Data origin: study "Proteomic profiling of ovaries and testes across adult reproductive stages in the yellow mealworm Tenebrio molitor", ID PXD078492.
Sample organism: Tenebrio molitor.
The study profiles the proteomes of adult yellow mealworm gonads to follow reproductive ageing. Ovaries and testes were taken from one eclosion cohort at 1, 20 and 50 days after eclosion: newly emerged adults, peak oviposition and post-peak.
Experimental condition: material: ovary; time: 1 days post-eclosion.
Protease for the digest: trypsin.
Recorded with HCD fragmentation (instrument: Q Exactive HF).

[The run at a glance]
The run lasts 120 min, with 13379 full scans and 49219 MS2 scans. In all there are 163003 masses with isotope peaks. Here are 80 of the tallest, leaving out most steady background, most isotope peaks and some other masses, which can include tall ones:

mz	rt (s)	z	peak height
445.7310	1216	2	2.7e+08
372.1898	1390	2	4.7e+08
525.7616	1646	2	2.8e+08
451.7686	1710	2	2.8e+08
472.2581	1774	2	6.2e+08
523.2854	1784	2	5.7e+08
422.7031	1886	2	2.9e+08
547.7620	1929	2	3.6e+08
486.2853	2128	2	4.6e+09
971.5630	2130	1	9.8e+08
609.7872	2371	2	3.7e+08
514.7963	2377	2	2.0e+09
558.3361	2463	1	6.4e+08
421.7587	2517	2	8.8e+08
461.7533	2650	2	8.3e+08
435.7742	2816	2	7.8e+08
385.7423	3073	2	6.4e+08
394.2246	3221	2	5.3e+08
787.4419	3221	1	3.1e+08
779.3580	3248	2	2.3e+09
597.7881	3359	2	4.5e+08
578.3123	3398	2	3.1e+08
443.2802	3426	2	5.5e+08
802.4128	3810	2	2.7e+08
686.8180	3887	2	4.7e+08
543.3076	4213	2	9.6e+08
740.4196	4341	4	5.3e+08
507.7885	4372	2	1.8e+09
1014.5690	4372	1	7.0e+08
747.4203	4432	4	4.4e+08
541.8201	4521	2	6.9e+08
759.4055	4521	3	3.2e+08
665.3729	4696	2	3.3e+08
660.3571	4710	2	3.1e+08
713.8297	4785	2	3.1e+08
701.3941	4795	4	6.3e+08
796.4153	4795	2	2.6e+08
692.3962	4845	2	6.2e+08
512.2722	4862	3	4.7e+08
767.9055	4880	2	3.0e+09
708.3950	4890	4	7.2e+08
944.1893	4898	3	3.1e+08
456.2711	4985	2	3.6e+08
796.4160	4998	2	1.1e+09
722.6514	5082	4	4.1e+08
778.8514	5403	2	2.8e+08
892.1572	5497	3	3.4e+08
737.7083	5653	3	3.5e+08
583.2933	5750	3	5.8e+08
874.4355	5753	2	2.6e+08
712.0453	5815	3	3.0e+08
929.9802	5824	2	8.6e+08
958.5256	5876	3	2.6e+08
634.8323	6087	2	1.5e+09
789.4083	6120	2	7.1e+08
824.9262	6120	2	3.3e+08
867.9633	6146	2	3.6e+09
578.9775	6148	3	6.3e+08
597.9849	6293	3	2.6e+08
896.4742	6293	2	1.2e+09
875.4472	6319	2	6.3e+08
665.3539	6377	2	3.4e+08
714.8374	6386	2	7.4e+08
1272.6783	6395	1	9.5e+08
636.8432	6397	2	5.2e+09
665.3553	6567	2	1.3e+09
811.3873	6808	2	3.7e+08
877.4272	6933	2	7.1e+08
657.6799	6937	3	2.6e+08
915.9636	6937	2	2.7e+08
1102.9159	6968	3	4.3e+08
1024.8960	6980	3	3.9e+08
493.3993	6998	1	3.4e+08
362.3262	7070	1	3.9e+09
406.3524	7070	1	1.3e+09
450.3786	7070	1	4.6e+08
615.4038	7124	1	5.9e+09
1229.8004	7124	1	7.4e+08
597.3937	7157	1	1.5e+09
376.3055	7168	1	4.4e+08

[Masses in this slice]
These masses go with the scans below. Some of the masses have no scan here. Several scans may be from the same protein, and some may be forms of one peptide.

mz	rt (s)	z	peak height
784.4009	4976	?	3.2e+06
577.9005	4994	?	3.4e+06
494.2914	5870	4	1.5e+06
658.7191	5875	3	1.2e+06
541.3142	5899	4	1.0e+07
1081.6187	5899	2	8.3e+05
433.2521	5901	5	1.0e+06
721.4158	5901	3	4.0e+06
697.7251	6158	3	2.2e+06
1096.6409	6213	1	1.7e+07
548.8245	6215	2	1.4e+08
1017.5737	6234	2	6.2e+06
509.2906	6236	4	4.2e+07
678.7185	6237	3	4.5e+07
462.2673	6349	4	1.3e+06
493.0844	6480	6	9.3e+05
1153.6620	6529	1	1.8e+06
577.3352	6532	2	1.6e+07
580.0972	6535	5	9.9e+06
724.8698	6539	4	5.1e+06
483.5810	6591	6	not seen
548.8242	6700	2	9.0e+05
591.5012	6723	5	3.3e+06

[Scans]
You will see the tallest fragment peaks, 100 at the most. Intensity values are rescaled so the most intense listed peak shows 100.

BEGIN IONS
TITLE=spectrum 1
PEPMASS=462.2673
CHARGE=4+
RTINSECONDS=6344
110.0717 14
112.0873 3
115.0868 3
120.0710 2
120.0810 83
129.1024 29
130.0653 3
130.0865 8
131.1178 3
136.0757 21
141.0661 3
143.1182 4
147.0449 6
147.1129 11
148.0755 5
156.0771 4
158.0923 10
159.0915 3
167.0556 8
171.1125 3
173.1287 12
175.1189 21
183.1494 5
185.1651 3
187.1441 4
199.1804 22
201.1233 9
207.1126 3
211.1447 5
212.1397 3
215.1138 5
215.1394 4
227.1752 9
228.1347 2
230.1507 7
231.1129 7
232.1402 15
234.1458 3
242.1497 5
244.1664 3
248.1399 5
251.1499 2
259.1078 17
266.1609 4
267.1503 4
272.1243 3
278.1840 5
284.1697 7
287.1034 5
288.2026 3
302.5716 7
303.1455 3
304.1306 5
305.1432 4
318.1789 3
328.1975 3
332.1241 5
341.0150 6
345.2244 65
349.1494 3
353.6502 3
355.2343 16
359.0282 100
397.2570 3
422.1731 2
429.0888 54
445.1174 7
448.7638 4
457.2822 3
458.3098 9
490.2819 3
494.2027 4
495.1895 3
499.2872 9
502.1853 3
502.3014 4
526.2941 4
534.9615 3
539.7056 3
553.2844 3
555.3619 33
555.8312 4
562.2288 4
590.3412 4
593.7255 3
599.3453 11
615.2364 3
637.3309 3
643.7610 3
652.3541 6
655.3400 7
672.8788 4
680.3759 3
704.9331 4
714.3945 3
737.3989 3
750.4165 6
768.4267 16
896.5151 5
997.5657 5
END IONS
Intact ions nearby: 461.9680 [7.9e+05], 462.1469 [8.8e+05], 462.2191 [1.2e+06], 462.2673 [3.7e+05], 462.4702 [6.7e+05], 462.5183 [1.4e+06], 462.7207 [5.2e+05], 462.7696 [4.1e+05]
First choice: LLQFFSLTKLEELHK
Assignment confidence: 0.99
Could also be: none
From: Vitellogenin domain-containing protein (GEV33_012923, A0A8J6H863)
Fragment matches: imm H (110.07); imm F (120.08); y1-H2O (129.10); y1-NH3 (130.09); y1 (147.11); a2 (199.18); b2 (227.18); y2-H2O (266.16); y2 (284.17); b3 (355.23); y3 (397.26); y7++ (448.76); y8-H2O++ (490.28); y8++ (499.29); b4 (502.30); y4 (526.29); y9++ (555.83); y10-H2O++ (590.34); y10++ (599.35); y5-H2O (637.33); y5 (655.34); y11++ (672.88); y6-H2O (750.42); y6 (768.43); y7 (896.52); y8 (997.57)

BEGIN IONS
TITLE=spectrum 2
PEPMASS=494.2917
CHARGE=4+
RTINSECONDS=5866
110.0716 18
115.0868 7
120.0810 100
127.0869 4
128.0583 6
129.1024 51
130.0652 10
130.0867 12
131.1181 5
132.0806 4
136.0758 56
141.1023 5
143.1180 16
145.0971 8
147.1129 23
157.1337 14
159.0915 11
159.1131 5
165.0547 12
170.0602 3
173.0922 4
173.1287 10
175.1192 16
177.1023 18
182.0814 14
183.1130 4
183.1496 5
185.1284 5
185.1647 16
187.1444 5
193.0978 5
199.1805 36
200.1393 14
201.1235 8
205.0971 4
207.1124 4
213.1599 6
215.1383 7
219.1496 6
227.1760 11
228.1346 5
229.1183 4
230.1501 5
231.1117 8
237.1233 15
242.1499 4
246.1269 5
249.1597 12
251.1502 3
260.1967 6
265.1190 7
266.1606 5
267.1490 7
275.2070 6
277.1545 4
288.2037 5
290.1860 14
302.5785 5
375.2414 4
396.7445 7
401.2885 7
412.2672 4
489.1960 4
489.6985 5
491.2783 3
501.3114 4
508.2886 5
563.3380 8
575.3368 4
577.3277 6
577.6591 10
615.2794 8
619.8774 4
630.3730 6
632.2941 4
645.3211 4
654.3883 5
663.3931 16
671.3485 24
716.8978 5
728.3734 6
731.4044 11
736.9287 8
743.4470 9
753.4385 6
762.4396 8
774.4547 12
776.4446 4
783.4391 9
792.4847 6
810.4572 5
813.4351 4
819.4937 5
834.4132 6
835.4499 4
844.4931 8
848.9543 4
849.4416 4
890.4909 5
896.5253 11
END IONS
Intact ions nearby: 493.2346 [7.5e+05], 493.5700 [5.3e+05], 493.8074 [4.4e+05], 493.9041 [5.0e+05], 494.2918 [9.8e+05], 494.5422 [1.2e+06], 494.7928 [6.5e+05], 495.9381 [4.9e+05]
Compared with scan 1, this peptide measures about 128.10 Da heavier. Shared peaks include scan 1's b2 and y1. Shifted by that mass, divided by the ion's charge: that scan's y2 to 412.27 (y3 here), y4 to 654.39 (y5 here), y5 to 783.44 (y6 here), y6 to 896.53 (y7 here), y8++ to 563.34 (y9++ here).
First choice: LLQFFSLTKLEELHKK
Assignment confidence: 0.99
Could also be: none
From: Vitellogenin domain-containing protein (GEV33_012923, A0A8J6H863)
Fragment matches: imm H (110.07); imm F (120.08); y1-H2O (129.10); y1-NH3 (130.09); y1 (147.11); a2 (199.18); b2 (227.18); y2 (275.21); y3 (412.27); internal ELHK (508.29); y9++ (563.34); y10++ (619.88); y5 (654.39); y11++ (663.39); b12-NH3++ (716.90); y12++ (736.93); y6 (783.44); y13++ (810.46); y7 (896.53)

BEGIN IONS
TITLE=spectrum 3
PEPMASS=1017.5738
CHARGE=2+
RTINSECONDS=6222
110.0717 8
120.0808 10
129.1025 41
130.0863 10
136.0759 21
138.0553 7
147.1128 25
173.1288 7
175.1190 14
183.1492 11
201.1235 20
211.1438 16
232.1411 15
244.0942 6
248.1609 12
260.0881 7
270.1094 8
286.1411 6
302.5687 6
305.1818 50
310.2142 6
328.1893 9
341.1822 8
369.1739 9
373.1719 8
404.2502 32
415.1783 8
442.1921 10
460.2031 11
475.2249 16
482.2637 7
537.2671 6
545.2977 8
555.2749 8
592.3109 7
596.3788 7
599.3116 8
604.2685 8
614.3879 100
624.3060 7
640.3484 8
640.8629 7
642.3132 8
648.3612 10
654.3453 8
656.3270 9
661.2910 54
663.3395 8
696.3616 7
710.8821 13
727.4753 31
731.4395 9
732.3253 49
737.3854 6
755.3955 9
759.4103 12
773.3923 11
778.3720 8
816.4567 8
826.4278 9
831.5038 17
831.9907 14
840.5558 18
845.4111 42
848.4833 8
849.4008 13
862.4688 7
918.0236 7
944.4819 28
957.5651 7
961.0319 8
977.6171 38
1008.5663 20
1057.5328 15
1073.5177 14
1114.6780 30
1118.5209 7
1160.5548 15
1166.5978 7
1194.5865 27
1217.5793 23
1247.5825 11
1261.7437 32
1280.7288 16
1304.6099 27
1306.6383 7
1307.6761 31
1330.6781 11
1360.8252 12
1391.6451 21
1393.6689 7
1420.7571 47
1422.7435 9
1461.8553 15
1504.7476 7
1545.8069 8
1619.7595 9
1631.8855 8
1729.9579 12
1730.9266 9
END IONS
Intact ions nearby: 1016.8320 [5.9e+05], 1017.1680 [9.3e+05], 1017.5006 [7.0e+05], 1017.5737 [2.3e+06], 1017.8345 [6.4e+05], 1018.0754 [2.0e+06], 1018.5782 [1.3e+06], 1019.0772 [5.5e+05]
First choice: LSGDSLTVFHHILPLVGTK
Assignment confidence: 0.99
Could also be: none
From: Vitellogenin domain-containing protein (GEV33_012923, A0A8J6H863)
Fragment matches: imm H (110.07); imm F (120.08); y1-H2O (129.10); y1-NH3 (130.09); y1 (147.11); a2 (173.13); internal LP-CO (183.15); b2 (201.12); internal LP (211.14); y2 (248.16); internal SGD (260.09); y3 (305.18); internal PLV (310.21); b4 (373.17); y4 (404.25); b5-H2O (442.19); b5 (460.20); b6-H2O (555.27); y6-H2O (596.38); y6 (614.39); b12++ (654.35); b7-H2O (656.33); b13++ (710.88); y7 (727.48); y13++ (731.44); b8-H2O (755.40); b14++ (759.41); y8 (840.56); y18++ (961.03); y9 (977.62); precursor-H2O++ (1008.57); b10 (1057.53); y10 (1114.68); a11 (1166.60); b11 (1194.59); y11 (1261.74); b12 (1307.68); y12 (1360.83); b13 (1420.76); y13 (1461.86); b16 (1729.96)

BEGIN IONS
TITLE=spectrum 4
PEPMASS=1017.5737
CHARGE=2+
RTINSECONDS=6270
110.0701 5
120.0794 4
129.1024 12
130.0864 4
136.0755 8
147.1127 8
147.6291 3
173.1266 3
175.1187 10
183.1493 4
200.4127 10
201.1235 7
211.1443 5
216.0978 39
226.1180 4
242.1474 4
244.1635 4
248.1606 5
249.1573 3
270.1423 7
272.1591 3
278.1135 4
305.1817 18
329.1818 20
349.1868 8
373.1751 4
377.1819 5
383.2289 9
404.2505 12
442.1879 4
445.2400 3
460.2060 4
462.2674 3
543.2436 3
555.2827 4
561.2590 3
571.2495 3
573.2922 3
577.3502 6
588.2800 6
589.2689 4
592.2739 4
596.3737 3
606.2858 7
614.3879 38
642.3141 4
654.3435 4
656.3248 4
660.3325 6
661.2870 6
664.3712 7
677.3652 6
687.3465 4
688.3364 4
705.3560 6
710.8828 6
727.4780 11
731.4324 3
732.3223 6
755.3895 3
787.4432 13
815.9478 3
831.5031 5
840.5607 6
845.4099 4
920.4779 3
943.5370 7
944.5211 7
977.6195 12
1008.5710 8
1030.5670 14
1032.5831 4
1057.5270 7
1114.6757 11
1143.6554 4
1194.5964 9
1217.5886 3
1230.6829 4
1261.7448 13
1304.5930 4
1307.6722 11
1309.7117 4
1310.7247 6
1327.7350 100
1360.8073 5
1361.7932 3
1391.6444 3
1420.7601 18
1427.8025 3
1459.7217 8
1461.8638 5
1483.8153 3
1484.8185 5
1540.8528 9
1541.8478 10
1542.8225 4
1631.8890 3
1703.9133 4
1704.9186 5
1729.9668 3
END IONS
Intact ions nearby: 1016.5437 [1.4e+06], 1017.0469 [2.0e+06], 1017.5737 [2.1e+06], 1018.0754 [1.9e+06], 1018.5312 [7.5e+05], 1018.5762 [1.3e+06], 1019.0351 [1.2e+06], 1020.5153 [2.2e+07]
Same precursor as scan 3. Recurring here: that scan's y7, y8, y9, y10, y11, y12, y13 and y13++.
First choice: LSGDSLTVFHHILPLVGTK
Assignment confidence: 0.99
Could also be: none
From: Vitellogenin domain-containing protein (GEV33_012923, A0A8J6H863)
Fragment matches: imm H (110.07); imm F (120.08); y1-H2O (129.10); y1-NH3 (130.09); y1 (147.11); a2 (173.13); b2 (201.12); y2 (248.16); y3 (305.18); b4 (373.18); y4 (404.25); b5-H2O (442.19); b5 (460.21); b6-H2O (555.28); b6 (573.29); y6-H2O (596.37); y6 (614.39); b12++ (654.34); b7-H2O (656.32); b13++ (710.88); y7 (727.48); y13++ (731.43); b8-H2O (755.39); b15++ (815.95); y15++ (831.50); y8 (840.56); b9 (920.48); b18++ (944.52); y9 (977.62); precursor-H2O++ (1008.57); b10 (1057.53); y10 (1114.68); b11 (1194.60); y11 (1261.74); b12 (1307.67); y12 (1360.81); b13 (1420.76); y13 (1461.86); b16 (1729.97)

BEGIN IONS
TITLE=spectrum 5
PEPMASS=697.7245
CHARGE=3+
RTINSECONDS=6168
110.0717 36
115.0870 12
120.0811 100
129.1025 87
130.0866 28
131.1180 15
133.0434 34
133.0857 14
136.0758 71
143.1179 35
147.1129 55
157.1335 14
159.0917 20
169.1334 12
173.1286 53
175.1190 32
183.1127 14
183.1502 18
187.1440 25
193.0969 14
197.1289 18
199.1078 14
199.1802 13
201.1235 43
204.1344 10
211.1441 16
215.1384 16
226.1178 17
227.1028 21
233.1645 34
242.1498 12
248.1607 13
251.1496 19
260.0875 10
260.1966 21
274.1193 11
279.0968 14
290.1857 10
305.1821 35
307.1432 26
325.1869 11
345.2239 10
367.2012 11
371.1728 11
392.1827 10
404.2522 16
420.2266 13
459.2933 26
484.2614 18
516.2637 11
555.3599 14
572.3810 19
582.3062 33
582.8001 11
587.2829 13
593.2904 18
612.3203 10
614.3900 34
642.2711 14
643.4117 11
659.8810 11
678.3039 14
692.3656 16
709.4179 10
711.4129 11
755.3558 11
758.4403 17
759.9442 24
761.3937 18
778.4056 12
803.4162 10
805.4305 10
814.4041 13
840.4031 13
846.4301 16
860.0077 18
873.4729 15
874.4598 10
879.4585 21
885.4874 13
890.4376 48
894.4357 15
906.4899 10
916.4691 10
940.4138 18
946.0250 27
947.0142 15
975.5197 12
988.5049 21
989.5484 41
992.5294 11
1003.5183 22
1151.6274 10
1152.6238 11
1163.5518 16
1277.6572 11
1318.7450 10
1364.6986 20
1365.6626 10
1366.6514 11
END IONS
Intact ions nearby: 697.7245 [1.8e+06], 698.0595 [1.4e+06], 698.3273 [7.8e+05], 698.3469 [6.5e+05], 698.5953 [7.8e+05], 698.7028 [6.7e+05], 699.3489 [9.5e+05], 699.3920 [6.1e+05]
First choice: LSGDSLTVFH(cam)HILPLVGTK
Assignment confidence: 0.35
Could also be: LSGDSLTVFHH(cam)ILPLVGTK (0.35)
From: Vitellogenin domain-containing protein (GEV33_012923, A0A8J6H863), if the peptide is right
Fragment matches under the best match: imm H (110.07); imm F (120.08); y1-H2O (129.10); y1-NH3 (130.09); y1 (147.11); a2 (173.13); b2-H2O (183.11); b2 (201.12); y2 (248.16); internal SGD (260.09); y3 (305.18); y4 (404.25); y6 (614.39); y11++ (659.88); y12++ (709.42); y13++ (759.94); y15++ (860.01); y17++ (946.03); y18++ (989.55); b12 (1364.70)

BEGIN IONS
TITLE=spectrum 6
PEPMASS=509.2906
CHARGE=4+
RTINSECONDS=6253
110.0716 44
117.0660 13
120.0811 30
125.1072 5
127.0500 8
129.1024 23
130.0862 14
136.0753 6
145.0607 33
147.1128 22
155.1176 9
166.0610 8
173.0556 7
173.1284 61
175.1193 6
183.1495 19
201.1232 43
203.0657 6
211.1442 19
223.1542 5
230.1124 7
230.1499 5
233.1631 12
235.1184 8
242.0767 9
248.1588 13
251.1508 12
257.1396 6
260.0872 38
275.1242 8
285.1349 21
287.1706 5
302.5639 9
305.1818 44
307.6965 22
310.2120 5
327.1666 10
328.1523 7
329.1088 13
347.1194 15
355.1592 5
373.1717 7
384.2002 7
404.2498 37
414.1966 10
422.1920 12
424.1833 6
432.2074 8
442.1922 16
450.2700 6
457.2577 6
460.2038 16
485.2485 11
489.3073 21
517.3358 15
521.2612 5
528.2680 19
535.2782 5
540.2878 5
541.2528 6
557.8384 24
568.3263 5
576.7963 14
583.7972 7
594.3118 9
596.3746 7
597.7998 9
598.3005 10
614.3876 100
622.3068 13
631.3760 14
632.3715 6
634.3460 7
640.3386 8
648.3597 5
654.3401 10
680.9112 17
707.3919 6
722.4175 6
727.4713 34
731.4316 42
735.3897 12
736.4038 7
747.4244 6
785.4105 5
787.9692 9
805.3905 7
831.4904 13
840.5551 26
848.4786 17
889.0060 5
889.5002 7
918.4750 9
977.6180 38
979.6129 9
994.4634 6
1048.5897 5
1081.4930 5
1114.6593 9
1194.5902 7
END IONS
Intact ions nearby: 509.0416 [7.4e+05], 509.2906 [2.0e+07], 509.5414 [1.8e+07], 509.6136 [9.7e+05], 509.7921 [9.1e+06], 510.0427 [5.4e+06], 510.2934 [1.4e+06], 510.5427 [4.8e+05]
The same neutral mass as scan 3, in a different charge state. Shared peaks include scan 3's y2, y3, y4, y6, y7, y8, y9 and y13++.
First choice: LSGDSLTVFHHILPLVGTK
Assignment confidence: 0.99
Could also be: none
From: Vitellogenin domain-containing protein (GEV33_012923, A0A8J6H863)
Fragment matches: imm H (110.07); internal SG-CO (117.07); imm F (120.08); internal SG-H2O (127.05); y1-H2O (129.10); y1-NH3 (130.09); internal SG (145.06); y1 (147.11); internal GD (173.06); a2 (173.13); internal LP-CO (183.15); b2 (201.12); internal DS (203.07); internal LP (211.14); internal HI-CO (223.15); a3 (230.15); internal SGD-H2O (242.08); y2 (248.16); internal HI (251.15); internal FH-CO (257.14); internal SGD (260.09); internal HH (275.12); internal FH (285.13); y3-H2O (287.17); y3 (305.18); y6++ (307.70); internal PLV (310.21); internal SGDS (347.12); b4-H2O (355.16); b4 (373.17); internal VFH (384.20); y4 (404.25); internal FHH (422.19); a5 (432.21); b5-H2O (442.19); b5 (460.20); internal TVFH (485.25); y9++ (489.31); y5 (517.34); internal VFHH (521.26); internal FHHI (535.28); y10++ (557.84); y6-H2O (596.37); b11++ (597.80); b11++ M+1 (598.30); y6 (614.39); y11++ (631.38); b12++ (654.34); y12++ (680.91); y7 (727.47); y13++ (731.43); y14++ (787.97); y15++ (831.49); y8 (840.56); y16++ (889.01); y16++ M+1 (889.50); y9 (977.62); b11 (1194.59)

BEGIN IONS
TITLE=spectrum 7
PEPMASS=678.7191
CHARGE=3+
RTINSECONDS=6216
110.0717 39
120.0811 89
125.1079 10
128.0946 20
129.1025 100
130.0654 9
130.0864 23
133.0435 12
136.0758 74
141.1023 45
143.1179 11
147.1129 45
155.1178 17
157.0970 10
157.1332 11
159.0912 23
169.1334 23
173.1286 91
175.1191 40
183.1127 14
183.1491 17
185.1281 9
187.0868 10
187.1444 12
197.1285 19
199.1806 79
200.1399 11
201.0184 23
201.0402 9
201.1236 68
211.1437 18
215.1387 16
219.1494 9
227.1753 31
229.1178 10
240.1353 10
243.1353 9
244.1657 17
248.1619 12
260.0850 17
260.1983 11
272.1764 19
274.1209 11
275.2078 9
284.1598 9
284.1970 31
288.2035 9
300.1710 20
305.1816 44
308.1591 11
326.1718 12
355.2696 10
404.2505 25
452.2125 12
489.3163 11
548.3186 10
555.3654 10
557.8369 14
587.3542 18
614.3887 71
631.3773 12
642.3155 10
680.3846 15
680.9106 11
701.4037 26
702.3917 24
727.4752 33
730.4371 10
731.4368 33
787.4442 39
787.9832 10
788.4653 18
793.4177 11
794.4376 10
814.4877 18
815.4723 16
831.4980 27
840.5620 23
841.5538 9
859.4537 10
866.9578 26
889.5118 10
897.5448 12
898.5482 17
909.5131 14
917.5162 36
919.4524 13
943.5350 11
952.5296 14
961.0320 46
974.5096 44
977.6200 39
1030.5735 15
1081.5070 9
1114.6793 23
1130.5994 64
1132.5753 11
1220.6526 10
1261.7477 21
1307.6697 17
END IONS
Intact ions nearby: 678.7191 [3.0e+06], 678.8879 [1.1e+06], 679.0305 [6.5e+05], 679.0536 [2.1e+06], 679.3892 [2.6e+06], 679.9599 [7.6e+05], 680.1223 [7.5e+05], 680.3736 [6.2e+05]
The same neutral mass as scan 6, in a different charge state. The peaks in common include that scan's y9, y9++, y10++, y11++, y12++, y13++, y14++ and y15++.
First choice: LSGDSLTVFHHILPLVGTK
Assignment confidence: 0.99
Could also be: none
From: Vitellogenin domain-containing protein (GEV33_012923, A0A8J6H863)
Fragment matches: imm H (110.07); imm F (120.08); y1-H2O (129.10); y1-NH3 (130.09); y1 (147.11); a2 (173.13); b2-H2O (183.11); b2 (201.12); b3-H2O (240.14); y2 (248.16); y3 (305.18); y4 (404.25); y9++ (489.32); y10++ (557.84); y6 (614.39); y11++ (631.38); y12++ (680.91); y7 (727.48); y13++ (731.44); y14++ (787.98); y15++ (831.50); y8 (840.56); y17++ (917.52); y18-NH3++ (952.53); y18++ (961.03); y9 (977.62); y10 (1114.68); y11 (1261.75); b12 (1307.67)
Another precursor seems to contribute: IIGVC(cam)LNGILER, 2+, precursor 678.89. Ions: y1 (175.12); b2 (227.18); b3 (284.20); y5 (587.35); y7 (814.49); y8 (974.51); y10 (1130.60)

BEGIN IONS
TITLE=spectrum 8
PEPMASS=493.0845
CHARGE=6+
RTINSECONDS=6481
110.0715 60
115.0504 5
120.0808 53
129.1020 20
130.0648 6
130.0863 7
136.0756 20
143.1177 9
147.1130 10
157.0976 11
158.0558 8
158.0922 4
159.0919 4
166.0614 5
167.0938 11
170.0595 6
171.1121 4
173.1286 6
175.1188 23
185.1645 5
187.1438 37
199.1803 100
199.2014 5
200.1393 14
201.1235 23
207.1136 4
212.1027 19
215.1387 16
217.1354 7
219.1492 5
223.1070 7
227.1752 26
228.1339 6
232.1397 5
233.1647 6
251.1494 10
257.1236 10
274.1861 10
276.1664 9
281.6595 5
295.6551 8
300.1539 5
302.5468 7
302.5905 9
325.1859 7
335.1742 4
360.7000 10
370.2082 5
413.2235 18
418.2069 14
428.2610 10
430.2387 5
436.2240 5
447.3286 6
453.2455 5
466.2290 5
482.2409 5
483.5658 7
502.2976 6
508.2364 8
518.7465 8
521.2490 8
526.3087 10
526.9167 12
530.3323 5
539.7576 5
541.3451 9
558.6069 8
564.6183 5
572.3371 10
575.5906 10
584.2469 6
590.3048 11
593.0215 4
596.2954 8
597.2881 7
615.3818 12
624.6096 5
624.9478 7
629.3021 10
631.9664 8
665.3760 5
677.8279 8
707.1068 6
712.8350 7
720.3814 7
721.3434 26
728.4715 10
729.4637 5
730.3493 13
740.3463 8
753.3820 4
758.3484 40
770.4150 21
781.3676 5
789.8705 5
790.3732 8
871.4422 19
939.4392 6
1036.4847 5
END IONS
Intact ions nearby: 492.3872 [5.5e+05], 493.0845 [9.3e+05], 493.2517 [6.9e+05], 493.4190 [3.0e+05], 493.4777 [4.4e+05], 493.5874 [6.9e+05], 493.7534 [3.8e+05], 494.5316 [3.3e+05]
First choice: LIPNIQHMLSDIHSYLNEDH(cam)IHTR
Assignment confidence: 0.85
Could also be: none
From: Vitellogenin domain-containing protein (GEV33_012923, A0A8J6H863)
Fragment matches: imm H (110.07); imm Y (136.08); y1-NH3 (158.09); y1 (175.12); a2 (199.18); y3++ (207.11); b2 (227.18); y2 (276.17); internal IPN (325.19); y5++ (360.70); y3 (413.22); y6++ (418.21); internal PNIQ (453.25); y4 (526.31); y12+++ (526.92); y8++ (539.76); y13+++ (564.62); internal PNIQH (590.30); y9++ (596.30); y15+++ (631.97); y10++ (677.83); y11-NH3++ (712.84); y5 (720.38); y11++ (721.34); y12-NH3++ (781.37); y12++ (789.87); y12++ M+1 (790.37)

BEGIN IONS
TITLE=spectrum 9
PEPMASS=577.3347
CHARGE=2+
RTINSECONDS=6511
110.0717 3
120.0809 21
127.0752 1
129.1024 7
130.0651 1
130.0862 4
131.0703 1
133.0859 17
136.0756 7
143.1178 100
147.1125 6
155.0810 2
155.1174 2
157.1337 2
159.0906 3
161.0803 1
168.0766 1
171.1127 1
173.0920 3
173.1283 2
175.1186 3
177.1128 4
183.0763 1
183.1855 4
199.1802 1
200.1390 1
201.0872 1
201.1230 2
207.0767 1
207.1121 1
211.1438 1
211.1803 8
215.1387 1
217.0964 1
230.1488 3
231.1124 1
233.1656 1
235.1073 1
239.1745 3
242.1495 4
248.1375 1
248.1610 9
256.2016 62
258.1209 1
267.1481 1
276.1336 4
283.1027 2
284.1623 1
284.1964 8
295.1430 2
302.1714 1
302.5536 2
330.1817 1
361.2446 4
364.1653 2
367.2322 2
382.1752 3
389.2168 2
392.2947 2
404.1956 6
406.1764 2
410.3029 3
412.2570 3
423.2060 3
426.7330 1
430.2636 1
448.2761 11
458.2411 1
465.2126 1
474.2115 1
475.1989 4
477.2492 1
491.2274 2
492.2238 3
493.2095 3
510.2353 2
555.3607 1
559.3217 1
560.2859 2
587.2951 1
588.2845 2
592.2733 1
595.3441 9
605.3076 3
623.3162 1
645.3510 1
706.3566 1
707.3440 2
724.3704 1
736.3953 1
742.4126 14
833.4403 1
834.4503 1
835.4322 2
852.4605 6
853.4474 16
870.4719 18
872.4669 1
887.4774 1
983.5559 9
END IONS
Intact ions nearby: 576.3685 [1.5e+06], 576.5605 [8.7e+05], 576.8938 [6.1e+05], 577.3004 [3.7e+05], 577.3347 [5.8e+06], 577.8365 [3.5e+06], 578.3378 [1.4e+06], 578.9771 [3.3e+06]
First choice: (cam)-LLQFFSLTK
Assignment confidence: 0.85
Could also be: none
From: Vitellogenin domain-containing protein (GEV33_012923, A0A8J6H863)
Fragment matches: imm F (120.08); y1-H2O (129.10); y1-NH3 (130.09); a1 (143.12); y1 (147.11); b1 (171.11); internal SL-CO (173.13); internal SL (201.12); internal FS-CO (207.11); internal LT (215.14); internal FS-H2O (217.10); y2-H2O (230.15); internal FS (235.11); internal LQ (242.15); internal QF-CO (248.14); y2 (248.16); a2 (256.20); internal FF-CO (267.15); internal QF (276.13); internal SLT-H2O (284.16); b2 (284.20); internal FF (295.14); internal SLT (302.17); y3 (361.24); internal FFS-H2O (364.17); internal FFS (382.18); internal LQF (389.22); b3 (412.26); y7-H2O++ (426.73); y4-H2O (430.26); y4 (448.28); internal QFFS (510.24); b4 (559.32); y5 (595.34); y6 (742.41); y7-H2O (852.46); y7-NH3 (853.45); y7 (870.47); y8 (983.56)

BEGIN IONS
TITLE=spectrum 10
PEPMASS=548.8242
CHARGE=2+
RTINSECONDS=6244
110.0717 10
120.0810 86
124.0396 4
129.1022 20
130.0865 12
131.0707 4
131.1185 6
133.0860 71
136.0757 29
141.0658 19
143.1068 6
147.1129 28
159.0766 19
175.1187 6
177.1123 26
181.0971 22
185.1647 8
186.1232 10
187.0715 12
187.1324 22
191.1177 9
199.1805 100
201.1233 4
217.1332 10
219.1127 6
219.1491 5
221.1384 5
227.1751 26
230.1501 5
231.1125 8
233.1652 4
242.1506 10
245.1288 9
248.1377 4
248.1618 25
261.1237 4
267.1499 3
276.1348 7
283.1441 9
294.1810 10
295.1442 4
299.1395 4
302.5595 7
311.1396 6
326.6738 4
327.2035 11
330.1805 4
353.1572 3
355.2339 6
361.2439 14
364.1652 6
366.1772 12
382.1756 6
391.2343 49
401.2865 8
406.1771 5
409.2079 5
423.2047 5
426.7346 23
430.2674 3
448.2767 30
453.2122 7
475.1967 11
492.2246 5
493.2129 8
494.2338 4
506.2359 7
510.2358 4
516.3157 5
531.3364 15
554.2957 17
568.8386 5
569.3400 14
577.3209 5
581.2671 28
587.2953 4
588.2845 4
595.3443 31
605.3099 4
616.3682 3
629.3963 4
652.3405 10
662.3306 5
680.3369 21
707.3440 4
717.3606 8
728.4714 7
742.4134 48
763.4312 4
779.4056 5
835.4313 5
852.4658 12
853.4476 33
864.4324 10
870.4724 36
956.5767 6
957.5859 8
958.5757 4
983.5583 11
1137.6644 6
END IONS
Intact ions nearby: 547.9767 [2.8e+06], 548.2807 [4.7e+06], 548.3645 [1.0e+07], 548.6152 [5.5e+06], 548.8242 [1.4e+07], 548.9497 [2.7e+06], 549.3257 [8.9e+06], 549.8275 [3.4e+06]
Compared with scan 9, the neutral mass is about 57.02 Da lighter. The peaks in common include that scan's y1, y2, y3, y4, y5, y6, y7 and y8. Moved by the same mass: scan 9's b2 to 227.18, b3 to 355.23.
First choice: LLQFFSLTK
Assignment confidence: 0.99
Could also be: none
From: Vitellogenin domain-containing protein (GEV33_012923, A0A8J6H863)
Fragment matches: imm F (120.08); y1-H2O (129.10); y1-NH3 (130.09); y1 (147.11); a2 (199.18); b2 (227.18); y2-H2O (230.15); y2 (248.16); b3 (355.23); y3 (361.24); internal FFS-H2O (364.17); internal FFS (382.18); internal QFF (423.20); y7-H2O++ (426.73); y4-H2O (430.27); y4 (448.28); internal QFFS (510.24); y5 (595.34); y6 (742.41); y7-H2O (852.47); y7-NH3 (853.45); y7 (870.47); y8 (983.56)

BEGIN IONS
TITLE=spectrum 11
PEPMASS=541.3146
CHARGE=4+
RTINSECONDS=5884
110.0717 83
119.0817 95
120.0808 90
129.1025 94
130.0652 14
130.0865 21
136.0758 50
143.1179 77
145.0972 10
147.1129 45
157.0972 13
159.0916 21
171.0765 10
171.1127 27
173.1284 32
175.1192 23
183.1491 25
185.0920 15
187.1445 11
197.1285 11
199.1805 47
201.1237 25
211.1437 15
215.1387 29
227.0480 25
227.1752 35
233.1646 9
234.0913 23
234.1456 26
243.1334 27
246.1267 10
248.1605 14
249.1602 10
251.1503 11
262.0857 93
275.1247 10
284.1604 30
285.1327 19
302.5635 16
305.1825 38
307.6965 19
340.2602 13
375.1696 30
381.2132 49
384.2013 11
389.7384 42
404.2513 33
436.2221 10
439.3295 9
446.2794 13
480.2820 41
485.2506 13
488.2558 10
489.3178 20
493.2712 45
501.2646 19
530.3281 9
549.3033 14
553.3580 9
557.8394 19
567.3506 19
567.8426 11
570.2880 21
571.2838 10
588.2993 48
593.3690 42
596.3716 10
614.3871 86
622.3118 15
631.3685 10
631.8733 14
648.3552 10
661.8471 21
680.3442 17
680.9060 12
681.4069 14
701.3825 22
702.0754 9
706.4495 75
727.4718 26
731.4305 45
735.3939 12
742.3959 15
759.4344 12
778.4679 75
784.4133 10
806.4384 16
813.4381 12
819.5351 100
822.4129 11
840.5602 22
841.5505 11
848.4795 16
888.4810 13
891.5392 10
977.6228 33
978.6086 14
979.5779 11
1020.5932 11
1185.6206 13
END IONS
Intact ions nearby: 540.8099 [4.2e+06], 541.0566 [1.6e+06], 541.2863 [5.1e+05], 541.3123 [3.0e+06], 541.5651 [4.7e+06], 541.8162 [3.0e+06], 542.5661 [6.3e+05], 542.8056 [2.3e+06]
Relative to scan 7, this peptide measures about 128.09 Da heavier. The peaks in common include scan 7's y7, y8, y9, y9++, y10++, y11++, y12++ and y13++.
First choice: KLSGDSLTVFHHILPLVGTK
Assignment confidence: 0.99
Could also be: none
From: Vitellogenin domain-containing protein (GEV33_012923, A0A8J6H863)
Fragment matches: imm H (110.07); imm F (120.08); y1-H2O (129.10); y1-NH3 (130.09); y1 (147.11); y2 (248.16); y3 (305.18); y6++ (307.70); internal VFH (384.20); y4 (404.25); internal TVFH (485.25); y9++ (489.32); b5 (501.26); b15+++ (549.30); y10++ (557.84); b6-H2O (570.29); b6 (588.30); y6-H2O (596.37); y6 (614.39); y11++ (631.37); y11++ M+1 (631.87); b12++ (661.85); y12++ (680.91); y12++ M+1 (681.41); b7 (701.38); y7 (727.47); y13++ (731.43); b8-H2O (784.41); y8 (840.56); y9 (977.62); b11 (1185.62)

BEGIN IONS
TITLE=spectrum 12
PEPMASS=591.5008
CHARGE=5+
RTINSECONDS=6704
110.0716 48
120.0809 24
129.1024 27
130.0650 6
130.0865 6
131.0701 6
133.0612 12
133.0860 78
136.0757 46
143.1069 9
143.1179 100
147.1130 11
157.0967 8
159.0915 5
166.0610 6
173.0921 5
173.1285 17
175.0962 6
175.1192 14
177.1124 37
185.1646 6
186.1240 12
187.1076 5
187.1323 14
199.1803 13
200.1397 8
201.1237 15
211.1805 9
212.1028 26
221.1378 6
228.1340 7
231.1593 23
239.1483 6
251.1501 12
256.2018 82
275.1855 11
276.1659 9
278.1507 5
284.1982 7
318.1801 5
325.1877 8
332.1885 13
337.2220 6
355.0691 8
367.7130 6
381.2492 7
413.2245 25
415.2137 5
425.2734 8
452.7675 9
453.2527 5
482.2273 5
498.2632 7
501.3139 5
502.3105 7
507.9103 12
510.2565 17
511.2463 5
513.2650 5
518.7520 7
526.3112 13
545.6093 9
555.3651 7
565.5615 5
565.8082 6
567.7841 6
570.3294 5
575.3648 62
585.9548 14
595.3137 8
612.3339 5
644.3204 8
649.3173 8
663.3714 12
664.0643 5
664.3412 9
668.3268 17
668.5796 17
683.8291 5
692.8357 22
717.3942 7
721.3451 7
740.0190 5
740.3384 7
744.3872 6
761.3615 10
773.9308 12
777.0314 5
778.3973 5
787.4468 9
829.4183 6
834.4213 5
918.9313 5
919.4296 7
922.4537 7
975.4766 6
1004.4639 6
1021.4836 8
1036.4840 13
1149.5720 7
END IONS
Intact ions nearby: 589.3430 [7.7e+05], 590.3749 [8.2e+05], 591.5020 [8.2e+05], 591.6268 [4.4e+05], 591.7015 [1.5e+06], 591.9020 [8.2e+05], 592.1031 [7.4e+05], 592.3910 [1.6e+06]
The same neutral mass as scan 8, at another charge, but 4 min later. A modification may sit on another residue here, which would move the fragments between the two sites. Shared peaks include scan 8's y1, y2, y3 and y4.
First choice: (cam)-LIPNIQHMLSDIHSYLNEDHIHTR
Assignment confidence: 0.65
Could also be: none
From: Vitellogenin domain-containing protein (GEV33_012923, A0A8J6H863), if the peptide is right
Fragment matches: imm H (110.07); imm Y (136.08); a1 (143.12); y1 (175.12); a2 (256.20); y2 (276.17); b2 (284.20); internal IPN (325.19); y5++ (332.19); b3 (381.25); y3 (413.22); y12+++ (507.91); y8++ (511.25); y4 (526.31); y13+++ (545.61); y9++ (567.78); y10++ (649.32); y5 (663.37); y11-H2O++ (683.83); y11++ (692.84); internal PNIQHM (721.35); y18+++ (740.02); y12++ (761.36); y6 (778.40); y15++ (918.93); y15++ M+1 (919.43); y16++ (975.48); y8-NH3 (1004.46); y8 (1021.48)

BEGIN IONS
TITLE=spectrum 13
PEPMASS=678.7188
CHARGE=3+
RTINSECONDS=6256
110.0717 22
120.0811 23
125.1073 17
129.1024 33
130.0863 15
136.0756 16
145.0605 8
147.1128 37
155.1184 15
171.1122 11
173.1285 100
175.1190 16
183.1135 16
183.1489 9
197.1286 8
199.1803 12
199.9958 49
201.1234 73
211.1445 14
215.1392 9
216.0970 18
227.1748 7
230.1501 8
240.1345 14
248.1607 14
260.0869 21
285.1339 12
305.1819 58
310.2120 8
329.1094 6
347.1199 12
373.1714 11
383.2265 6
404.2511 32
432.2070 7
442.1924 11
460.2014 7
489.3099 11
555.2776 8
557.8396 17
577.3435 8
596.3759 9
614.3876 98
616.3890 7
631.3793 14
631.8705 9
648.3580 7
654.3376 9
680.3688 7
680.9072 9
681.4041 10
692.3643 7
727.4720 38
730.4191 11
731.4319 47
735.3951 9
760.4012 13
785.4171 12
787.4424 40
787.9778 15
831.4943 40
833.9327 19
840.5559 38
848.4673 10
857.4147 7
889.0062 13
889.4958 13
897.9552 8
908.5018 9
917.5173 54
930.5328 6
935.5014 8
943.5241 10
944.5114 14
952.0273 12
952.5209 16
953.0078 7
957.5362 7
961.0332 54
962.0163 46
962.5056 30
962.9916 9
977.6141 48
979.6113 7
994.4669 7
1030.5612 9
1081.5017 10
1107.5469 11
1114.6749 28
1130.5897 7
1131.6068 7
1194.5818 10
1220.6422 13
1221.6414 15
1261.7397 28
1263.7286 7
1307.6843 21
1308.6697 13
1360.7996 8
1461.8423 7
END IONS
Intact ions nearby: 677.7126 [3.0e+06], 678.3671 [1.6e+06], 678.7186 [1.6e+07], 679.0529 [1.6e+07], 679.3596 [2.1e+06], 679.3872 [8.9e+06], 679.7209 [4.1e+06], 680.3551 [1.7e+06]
The same precursor as scan 7. The peaks in common include that scan's y11, y11++, y12++, y13++, y14++, y15++, y17++ and y18++.
First choice: LSGDSLTVFHHILPLVGTK
Assignment confidence: 0.99
Could also be: none
From: Vitellogenin domain-containing protein (GEV33_012923, A0A8J6H863)
Fragment matches: imm H (110.07); imm F (120.08); y1-H2O (129.10); y1-NH3 (130.09); internal SG (145.06); y1 (147.11); a2 (173.13); b2-H2O (183.11); internal LP-CO (183.15); internal LT-H2O (197.13); internal IL-CO (199.18); b2 (201.12); internal LP (211.14); internal LT (215.14); internal IL (227.17); a3 (230.15); b3-H2O (240.13); y2 (248.16); internal SGD (260.09); internal FH (285.13); y3 (305.18); internal PLV (310.21); internal SGDS (347.12); b4 (373.17); y4 (404.25); a5 (432.21); b5-H2O (442.19); b5 (460.20); y9++ (489.31); b6-H2O (555.28); y10++ (557.84); y6-H2O (596.38); y6 (614.39); y11++ (631.38); b12++ (654.34); y12++ (680.91); y12++ M+1 (681.40); y7 (727.47); y13++ (731.43); y14++ (787.98); y15++ (831.49); y8 (840.56); y16++ (889.01); y17-H2O++ (908.50); y17++ (917.52); b18++ (944.51); y18-H2O++ (952.03); y18-NH3++ (952.52); y18++ (961.03); y9 (977.61); y10 (1114.67); b11 (1194.58); y11 (1261.74); b12 (1307.68); y12 (1360.80); y13 (1461.84)

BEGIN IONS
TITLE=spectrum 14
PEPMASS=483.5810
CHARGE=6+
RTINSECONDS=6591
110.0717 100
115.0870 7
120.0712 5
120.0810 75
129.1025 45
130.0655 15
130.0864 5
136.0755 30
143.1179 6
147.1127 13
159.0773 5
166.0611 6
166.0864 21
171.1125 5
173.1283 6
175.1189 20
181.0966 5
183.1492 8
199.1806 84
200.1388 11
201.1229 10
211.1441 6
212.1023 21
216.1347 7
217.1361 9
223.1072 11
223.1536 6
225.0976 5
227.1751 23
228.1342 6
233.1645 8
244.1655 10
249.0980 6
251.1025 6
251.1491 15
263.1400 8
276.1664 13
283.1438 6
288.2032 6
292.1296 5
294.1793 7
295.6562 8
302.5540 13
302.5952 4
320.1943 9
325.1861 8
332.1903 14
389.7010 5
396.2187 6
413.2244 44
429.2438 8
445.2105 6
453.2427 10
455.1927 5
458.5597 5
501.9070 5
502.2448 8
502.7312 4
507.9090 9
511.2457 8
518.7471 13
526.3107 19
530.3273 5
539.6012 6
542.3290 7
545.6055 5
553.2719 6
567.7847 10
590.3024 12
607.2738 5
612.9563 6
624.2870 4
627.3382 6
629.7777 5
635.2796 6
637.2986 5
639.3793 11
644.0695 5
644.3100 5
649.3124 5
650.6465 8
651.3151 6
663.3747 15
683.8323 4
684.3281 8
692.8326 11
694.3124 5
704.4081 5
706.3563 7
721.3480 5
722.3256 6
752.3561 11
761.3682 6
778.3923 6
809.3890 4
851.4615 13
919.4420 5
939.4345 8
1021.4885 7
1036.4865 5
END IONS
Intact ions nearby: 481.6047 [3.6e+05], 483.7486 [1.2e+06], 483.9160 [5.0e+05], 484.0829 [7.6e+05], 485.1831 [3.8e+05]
Against scan 8, the neutral mass is about 57.02 Da lighter. Recurring here: scan 8's b2, y1, y2, y3 and y4. Shifted by that mass, divided by the ion's charge: scan 8's y5 to 663.37, y5++ to 332.19, y6++ to 389.70, y8++ to 511.25, y9++ to 567.78.
First choice: LIPNIQHMLSDIHSYLNEDHIHTR
Assignment confidence: 0.99
Could also be: none
From: Vitellogenin domain-containing protein (GEV33_012923, A0A8J6H863)
Fragment matches: imm H (110.07); imm Y (136.08); internal LS-CO (173.13); y1 (175.12); internal IP-CO (183.15); a2 (199.18); internal NI-CO (200.14); internal LS (201.12); internal IP (211.14); internal PN (212.10); internal SY-CO (223.11); internal IH-CO (223.15); internal HS (225.10); b2 (227.18); internal NI (228.13); internal SY (251.10); internal IH (251.15); y2 (276.17); internal IPN (325.19); y5++ (332.19); y6++ (389.70); y3 (413.22); y7-H2O++ (445.21); internal PNIQ (453.24); y8-H2O++ (502.24); y8-NH3++ (502.73); y12+++ (507.91); y8++ (511.25); y4 (526.31); y13+++ (545.61); y9++ (567.78); internal PNIQH (590.30); y15+++ (612.96); y10++ (649.31); y16+++ (650.65); y5 (663.37); y11-H2O++ (683.83); y11-NH3++ (684.33); y11++ (692.83); internal PNIQHM (721.35); y12-H2O++ (752.36); y12++ (761.37); y6 (778.39); y13-NH3++ (809.39); y8 (1021.49)

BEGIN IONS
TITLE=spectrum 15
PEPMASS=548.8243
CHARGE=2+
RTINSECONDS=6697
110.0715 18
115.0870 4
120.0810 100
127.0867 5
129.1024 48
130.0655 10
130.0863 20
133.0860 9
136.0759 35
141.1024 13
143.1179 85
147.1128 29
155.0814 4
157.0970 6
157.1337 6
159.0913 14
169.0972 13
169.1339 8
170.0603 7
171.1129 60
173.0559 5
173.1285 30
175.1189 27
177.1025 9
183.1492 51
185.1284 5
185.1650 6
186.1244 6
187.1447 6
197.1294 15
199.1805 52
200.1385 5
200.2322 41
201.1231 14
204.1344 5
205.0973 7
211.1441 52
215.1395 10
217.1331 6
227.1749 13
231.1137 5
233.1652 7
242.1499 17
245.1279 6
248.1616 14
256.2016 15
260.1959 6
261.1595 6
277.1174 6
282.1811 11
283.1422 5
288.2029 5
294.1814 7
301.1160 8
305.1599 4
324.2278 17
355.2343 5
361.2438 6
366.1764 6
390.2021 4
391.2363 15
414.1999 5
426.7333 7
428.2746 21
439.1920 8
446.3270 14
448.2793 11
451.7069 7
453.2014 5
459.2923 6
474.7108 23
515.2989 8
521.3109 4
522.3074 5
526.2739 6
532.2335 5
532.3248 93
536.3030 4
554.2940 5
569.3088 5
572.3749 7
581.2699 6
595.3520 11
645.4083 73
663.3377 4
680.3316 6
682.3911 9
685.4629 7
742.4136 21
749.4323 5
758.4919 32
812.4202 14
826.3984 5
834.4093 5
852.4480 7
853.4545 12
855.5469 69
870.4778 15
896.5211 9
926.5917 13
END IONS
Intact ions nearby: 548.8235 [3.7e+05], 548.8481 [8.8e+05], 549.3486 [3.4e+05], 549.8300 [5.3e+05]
Same precursor as scan 10, but 8 min later. The peaks in common include that scan's b3, y1, y2, y3, y4, y5, y6 and y7.
First choice: LLQFFSLTK
Assignment confidence: 0.99
Could also be: none
From: Vitellogenin domain-containing protein (GEV33_012923, A0A8J6H863)
Fragment matches: imm F (120.08); y1-H2O (129.10); y1-NH3 (130.09); y1 (147.11); a2 (199.18); b2 (227.17); y2 (248.16); b3 (355.23); y3 (361.24); y7-H2O++ (426.73); y4 (448.28); y5 (595.35); y6 (742.41); y7-H2O (852.45); y7-NH3 (853.45); y7 (870.48)
Another precursor seems to contribute: GIAPILPIFR, 2+, precursor 548.85. Ions: b2 (171.11); y1 (175.12); b3 (242.15); y4 (532.32); y5 (645.41); y6 (758.49); y7 (855.55)

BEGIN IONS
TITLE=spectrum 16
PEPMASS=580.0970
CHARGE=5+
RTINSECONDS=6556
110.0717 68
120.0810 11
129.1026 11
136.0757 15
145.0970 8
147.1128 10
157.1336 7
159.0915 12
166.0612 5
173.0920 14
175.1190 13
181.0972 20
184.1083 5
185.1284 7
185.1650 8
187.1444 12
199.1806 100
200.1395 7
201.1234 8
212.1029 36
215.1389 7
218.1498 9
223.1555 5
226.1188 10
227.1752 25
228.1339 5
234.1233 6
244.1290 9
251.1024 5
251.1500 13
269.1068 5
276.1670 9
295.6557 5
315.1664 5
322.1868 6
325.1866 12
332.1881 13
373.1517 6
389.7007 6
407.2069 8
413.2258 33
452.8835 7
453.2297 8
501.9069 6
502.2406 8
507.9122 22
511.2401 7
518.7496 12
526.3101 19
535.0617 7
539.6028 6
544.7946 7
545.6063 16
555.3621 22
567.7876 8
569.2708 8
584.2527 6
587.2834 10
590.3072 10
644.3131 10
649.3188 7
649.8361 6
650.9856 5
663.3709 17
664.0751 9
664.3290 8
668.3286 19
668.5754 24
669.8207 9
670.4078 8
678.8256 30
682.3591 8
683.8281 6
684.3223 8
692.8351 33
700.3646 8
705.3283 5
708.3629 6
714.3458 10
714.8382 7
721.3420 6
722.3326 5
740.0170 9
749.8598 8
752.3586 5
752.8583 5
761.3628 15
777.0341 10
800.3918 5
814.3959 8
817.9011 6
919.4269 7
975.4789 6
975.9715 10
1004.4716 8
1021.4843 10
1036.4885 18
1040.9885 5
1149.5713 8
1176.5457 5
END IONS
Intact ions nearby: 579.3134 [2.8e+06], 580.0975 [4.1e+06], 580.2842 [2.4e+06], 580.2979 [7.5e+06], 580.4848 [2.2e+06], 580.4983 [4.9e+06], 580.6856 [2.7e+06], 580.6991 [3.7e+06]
The same neutral mass as scan 14, at another charge. The peaks in common include scan 14's y8, y8++, y9++, y10++, y11++, y12++, y12+++ and y13+++.
First choice: LIPNIQHMLSDIHSYLNEDHIHTR
Assignment confidence: 0.99
Could also be: none
From: Vitellogenin domain-containing protein (GEV33_012923, A0A8J6H863)
Fragment matches: imm H (110.07); imm Y (136.08); y1 (175.12); internal PN-CO (184.11); a2 (199.18); internal NI-CO (200.14); internal LS (201.12); internal PN (212.10); internal IH-CO (223.16); b2 (227.18); internal NI (228.13); internal SY (251.10); internal IH (251.15); internal HM (269.11); y2 (276.17); internal IPN (325.19); y5++ (332.19); y6++ (389.70); y3 (413.23); y8-H2O++ (502.24); y12+++ (507.91); y8++ (511.24); y4 (526.31); y13+++ (545.61); y9++ (567.79); internal PNIQH (590.31); y10++ (649.32); y5 (663.37); y11-H2O++ (683.83); y11-NH3++ (684.32); y11++ (692.84); internal PNIQHM (721.34); y18+++ (740.02); y12-H2O++ (752.36); y12-H2O++ M+1 (752.86); y12++ (761.36); y13++ (817.90); y16++ (975.48); y8 (1021.48); y17++ (1040.99)

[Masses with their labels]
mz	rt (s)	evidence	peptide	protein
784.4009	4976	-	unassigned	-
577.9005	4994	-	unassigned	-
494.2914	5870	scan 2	LLQFFSLTKLEELHKK	Vitellogenin domain-containing protein (A0A8J6H863)
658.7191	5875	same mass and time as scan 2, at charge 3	LLQFFSLTKLEELHKK	Vitellogenin domain-containing protein (A0A8J6H863)
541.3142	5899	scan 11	KLSGDSLTVFHHILPLVGTK	Vitellogenin domain-containing protein (A0A8J6H863)
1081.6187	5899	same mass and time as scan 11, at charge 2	KLSGDSLTVFHHILPLVGTK	Vitellogenin domain-containing protein (A0A8J6H863)
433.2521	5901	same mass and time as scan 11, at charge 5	KLSGDSLTVFHHILPLVGTK	Vitellogenin domain-containing protein (A0A8J6H863)
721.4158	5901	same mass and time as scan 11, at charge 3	KLSGDSLTVFHHILPLVGTK	Vitellogenin domain-containing protein (A0A8J6H863)
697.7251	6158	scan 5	LSGDSLTVFH(cam)HILPLVGTK (only a guess)	Vitellogenin domain-containing protein (A0A8J6H863), if the peptide is right
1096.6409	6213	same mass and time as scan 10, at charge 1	LLQFFSLTK	Vitellogenin domain-containing protein (A0A8J6H863)
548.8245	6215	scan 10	LLQFFSLTK	Vitellogenin domain-containing protein (A0A8J6H863)
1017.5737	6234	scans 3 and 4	LSGDSLTVFHHILPLVGTK	Vitellogenin domain-containing protein (A0A8J6H863)
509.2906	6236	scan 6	LSGDSLTVFHHILPLVGTK	Vitellogenin domain-containing protein (A0A8J6H863)
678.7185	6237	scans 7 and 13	LSGDSLTVFHHILPLVGTK	Vitellogenin domain-containing protein (A0A8J6H863)
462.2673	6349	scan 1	LLQFFSLTKLEELHK	Vitellogenin domain-containing protein (A0A8J6H863)
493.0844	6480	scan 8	LIPNIQHMLSDIHSYLNEDH(cam)IHTR	Vitellogenin domain-containing protein (A0A8J6H863)
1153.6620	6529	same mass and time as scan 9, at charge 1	(cam)-LLQFFSLTK	Vitellogenin domain-containing protein (A0A8J6H863)
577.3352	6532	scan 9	(cam)-LLQFFSLTK	Vitellogenin domain-containing protein (A0A8J6H863)
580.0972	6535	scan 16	LIPNIQHMLSDIHSYLNEDHIHTR	Vitellogenin domain-containing protein (A0A8J6H863)
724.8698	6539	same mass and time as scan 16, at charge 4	LIPNIQHMLSDIHSYLNEDHIHTR	Vitellogenin domain-containing protein (A0A8J6H863)
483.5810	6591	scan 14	LIPNIQHMLSDIHSYLNEDHIHTR	Vitellogenin domain-containing protein (A0A8J6H863)
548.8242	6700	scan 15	LLQFFSLTK	Vitellogenin domain-containing protein (A0A8J6H863)
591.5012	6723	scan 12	(cam)-LIPNIQHMLSDIHSYLNEDHIHTR (uncertain)	Vitellogenin domain-containing protein (A0A8J6H863), if the peptide is right

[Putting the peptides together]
- Scans 1, 2, 3, 4, 6, 7, 8, 9, 10, 11, 13, 14, 15 and 16: 6 peptides of Vitellogenin domain-containing protein (GEV33_012923, A0A8J6H863). These scans cover residues 1730-1753 and 1769-1803 of its 4800 residues. Scans 5 and 12 may belong here too.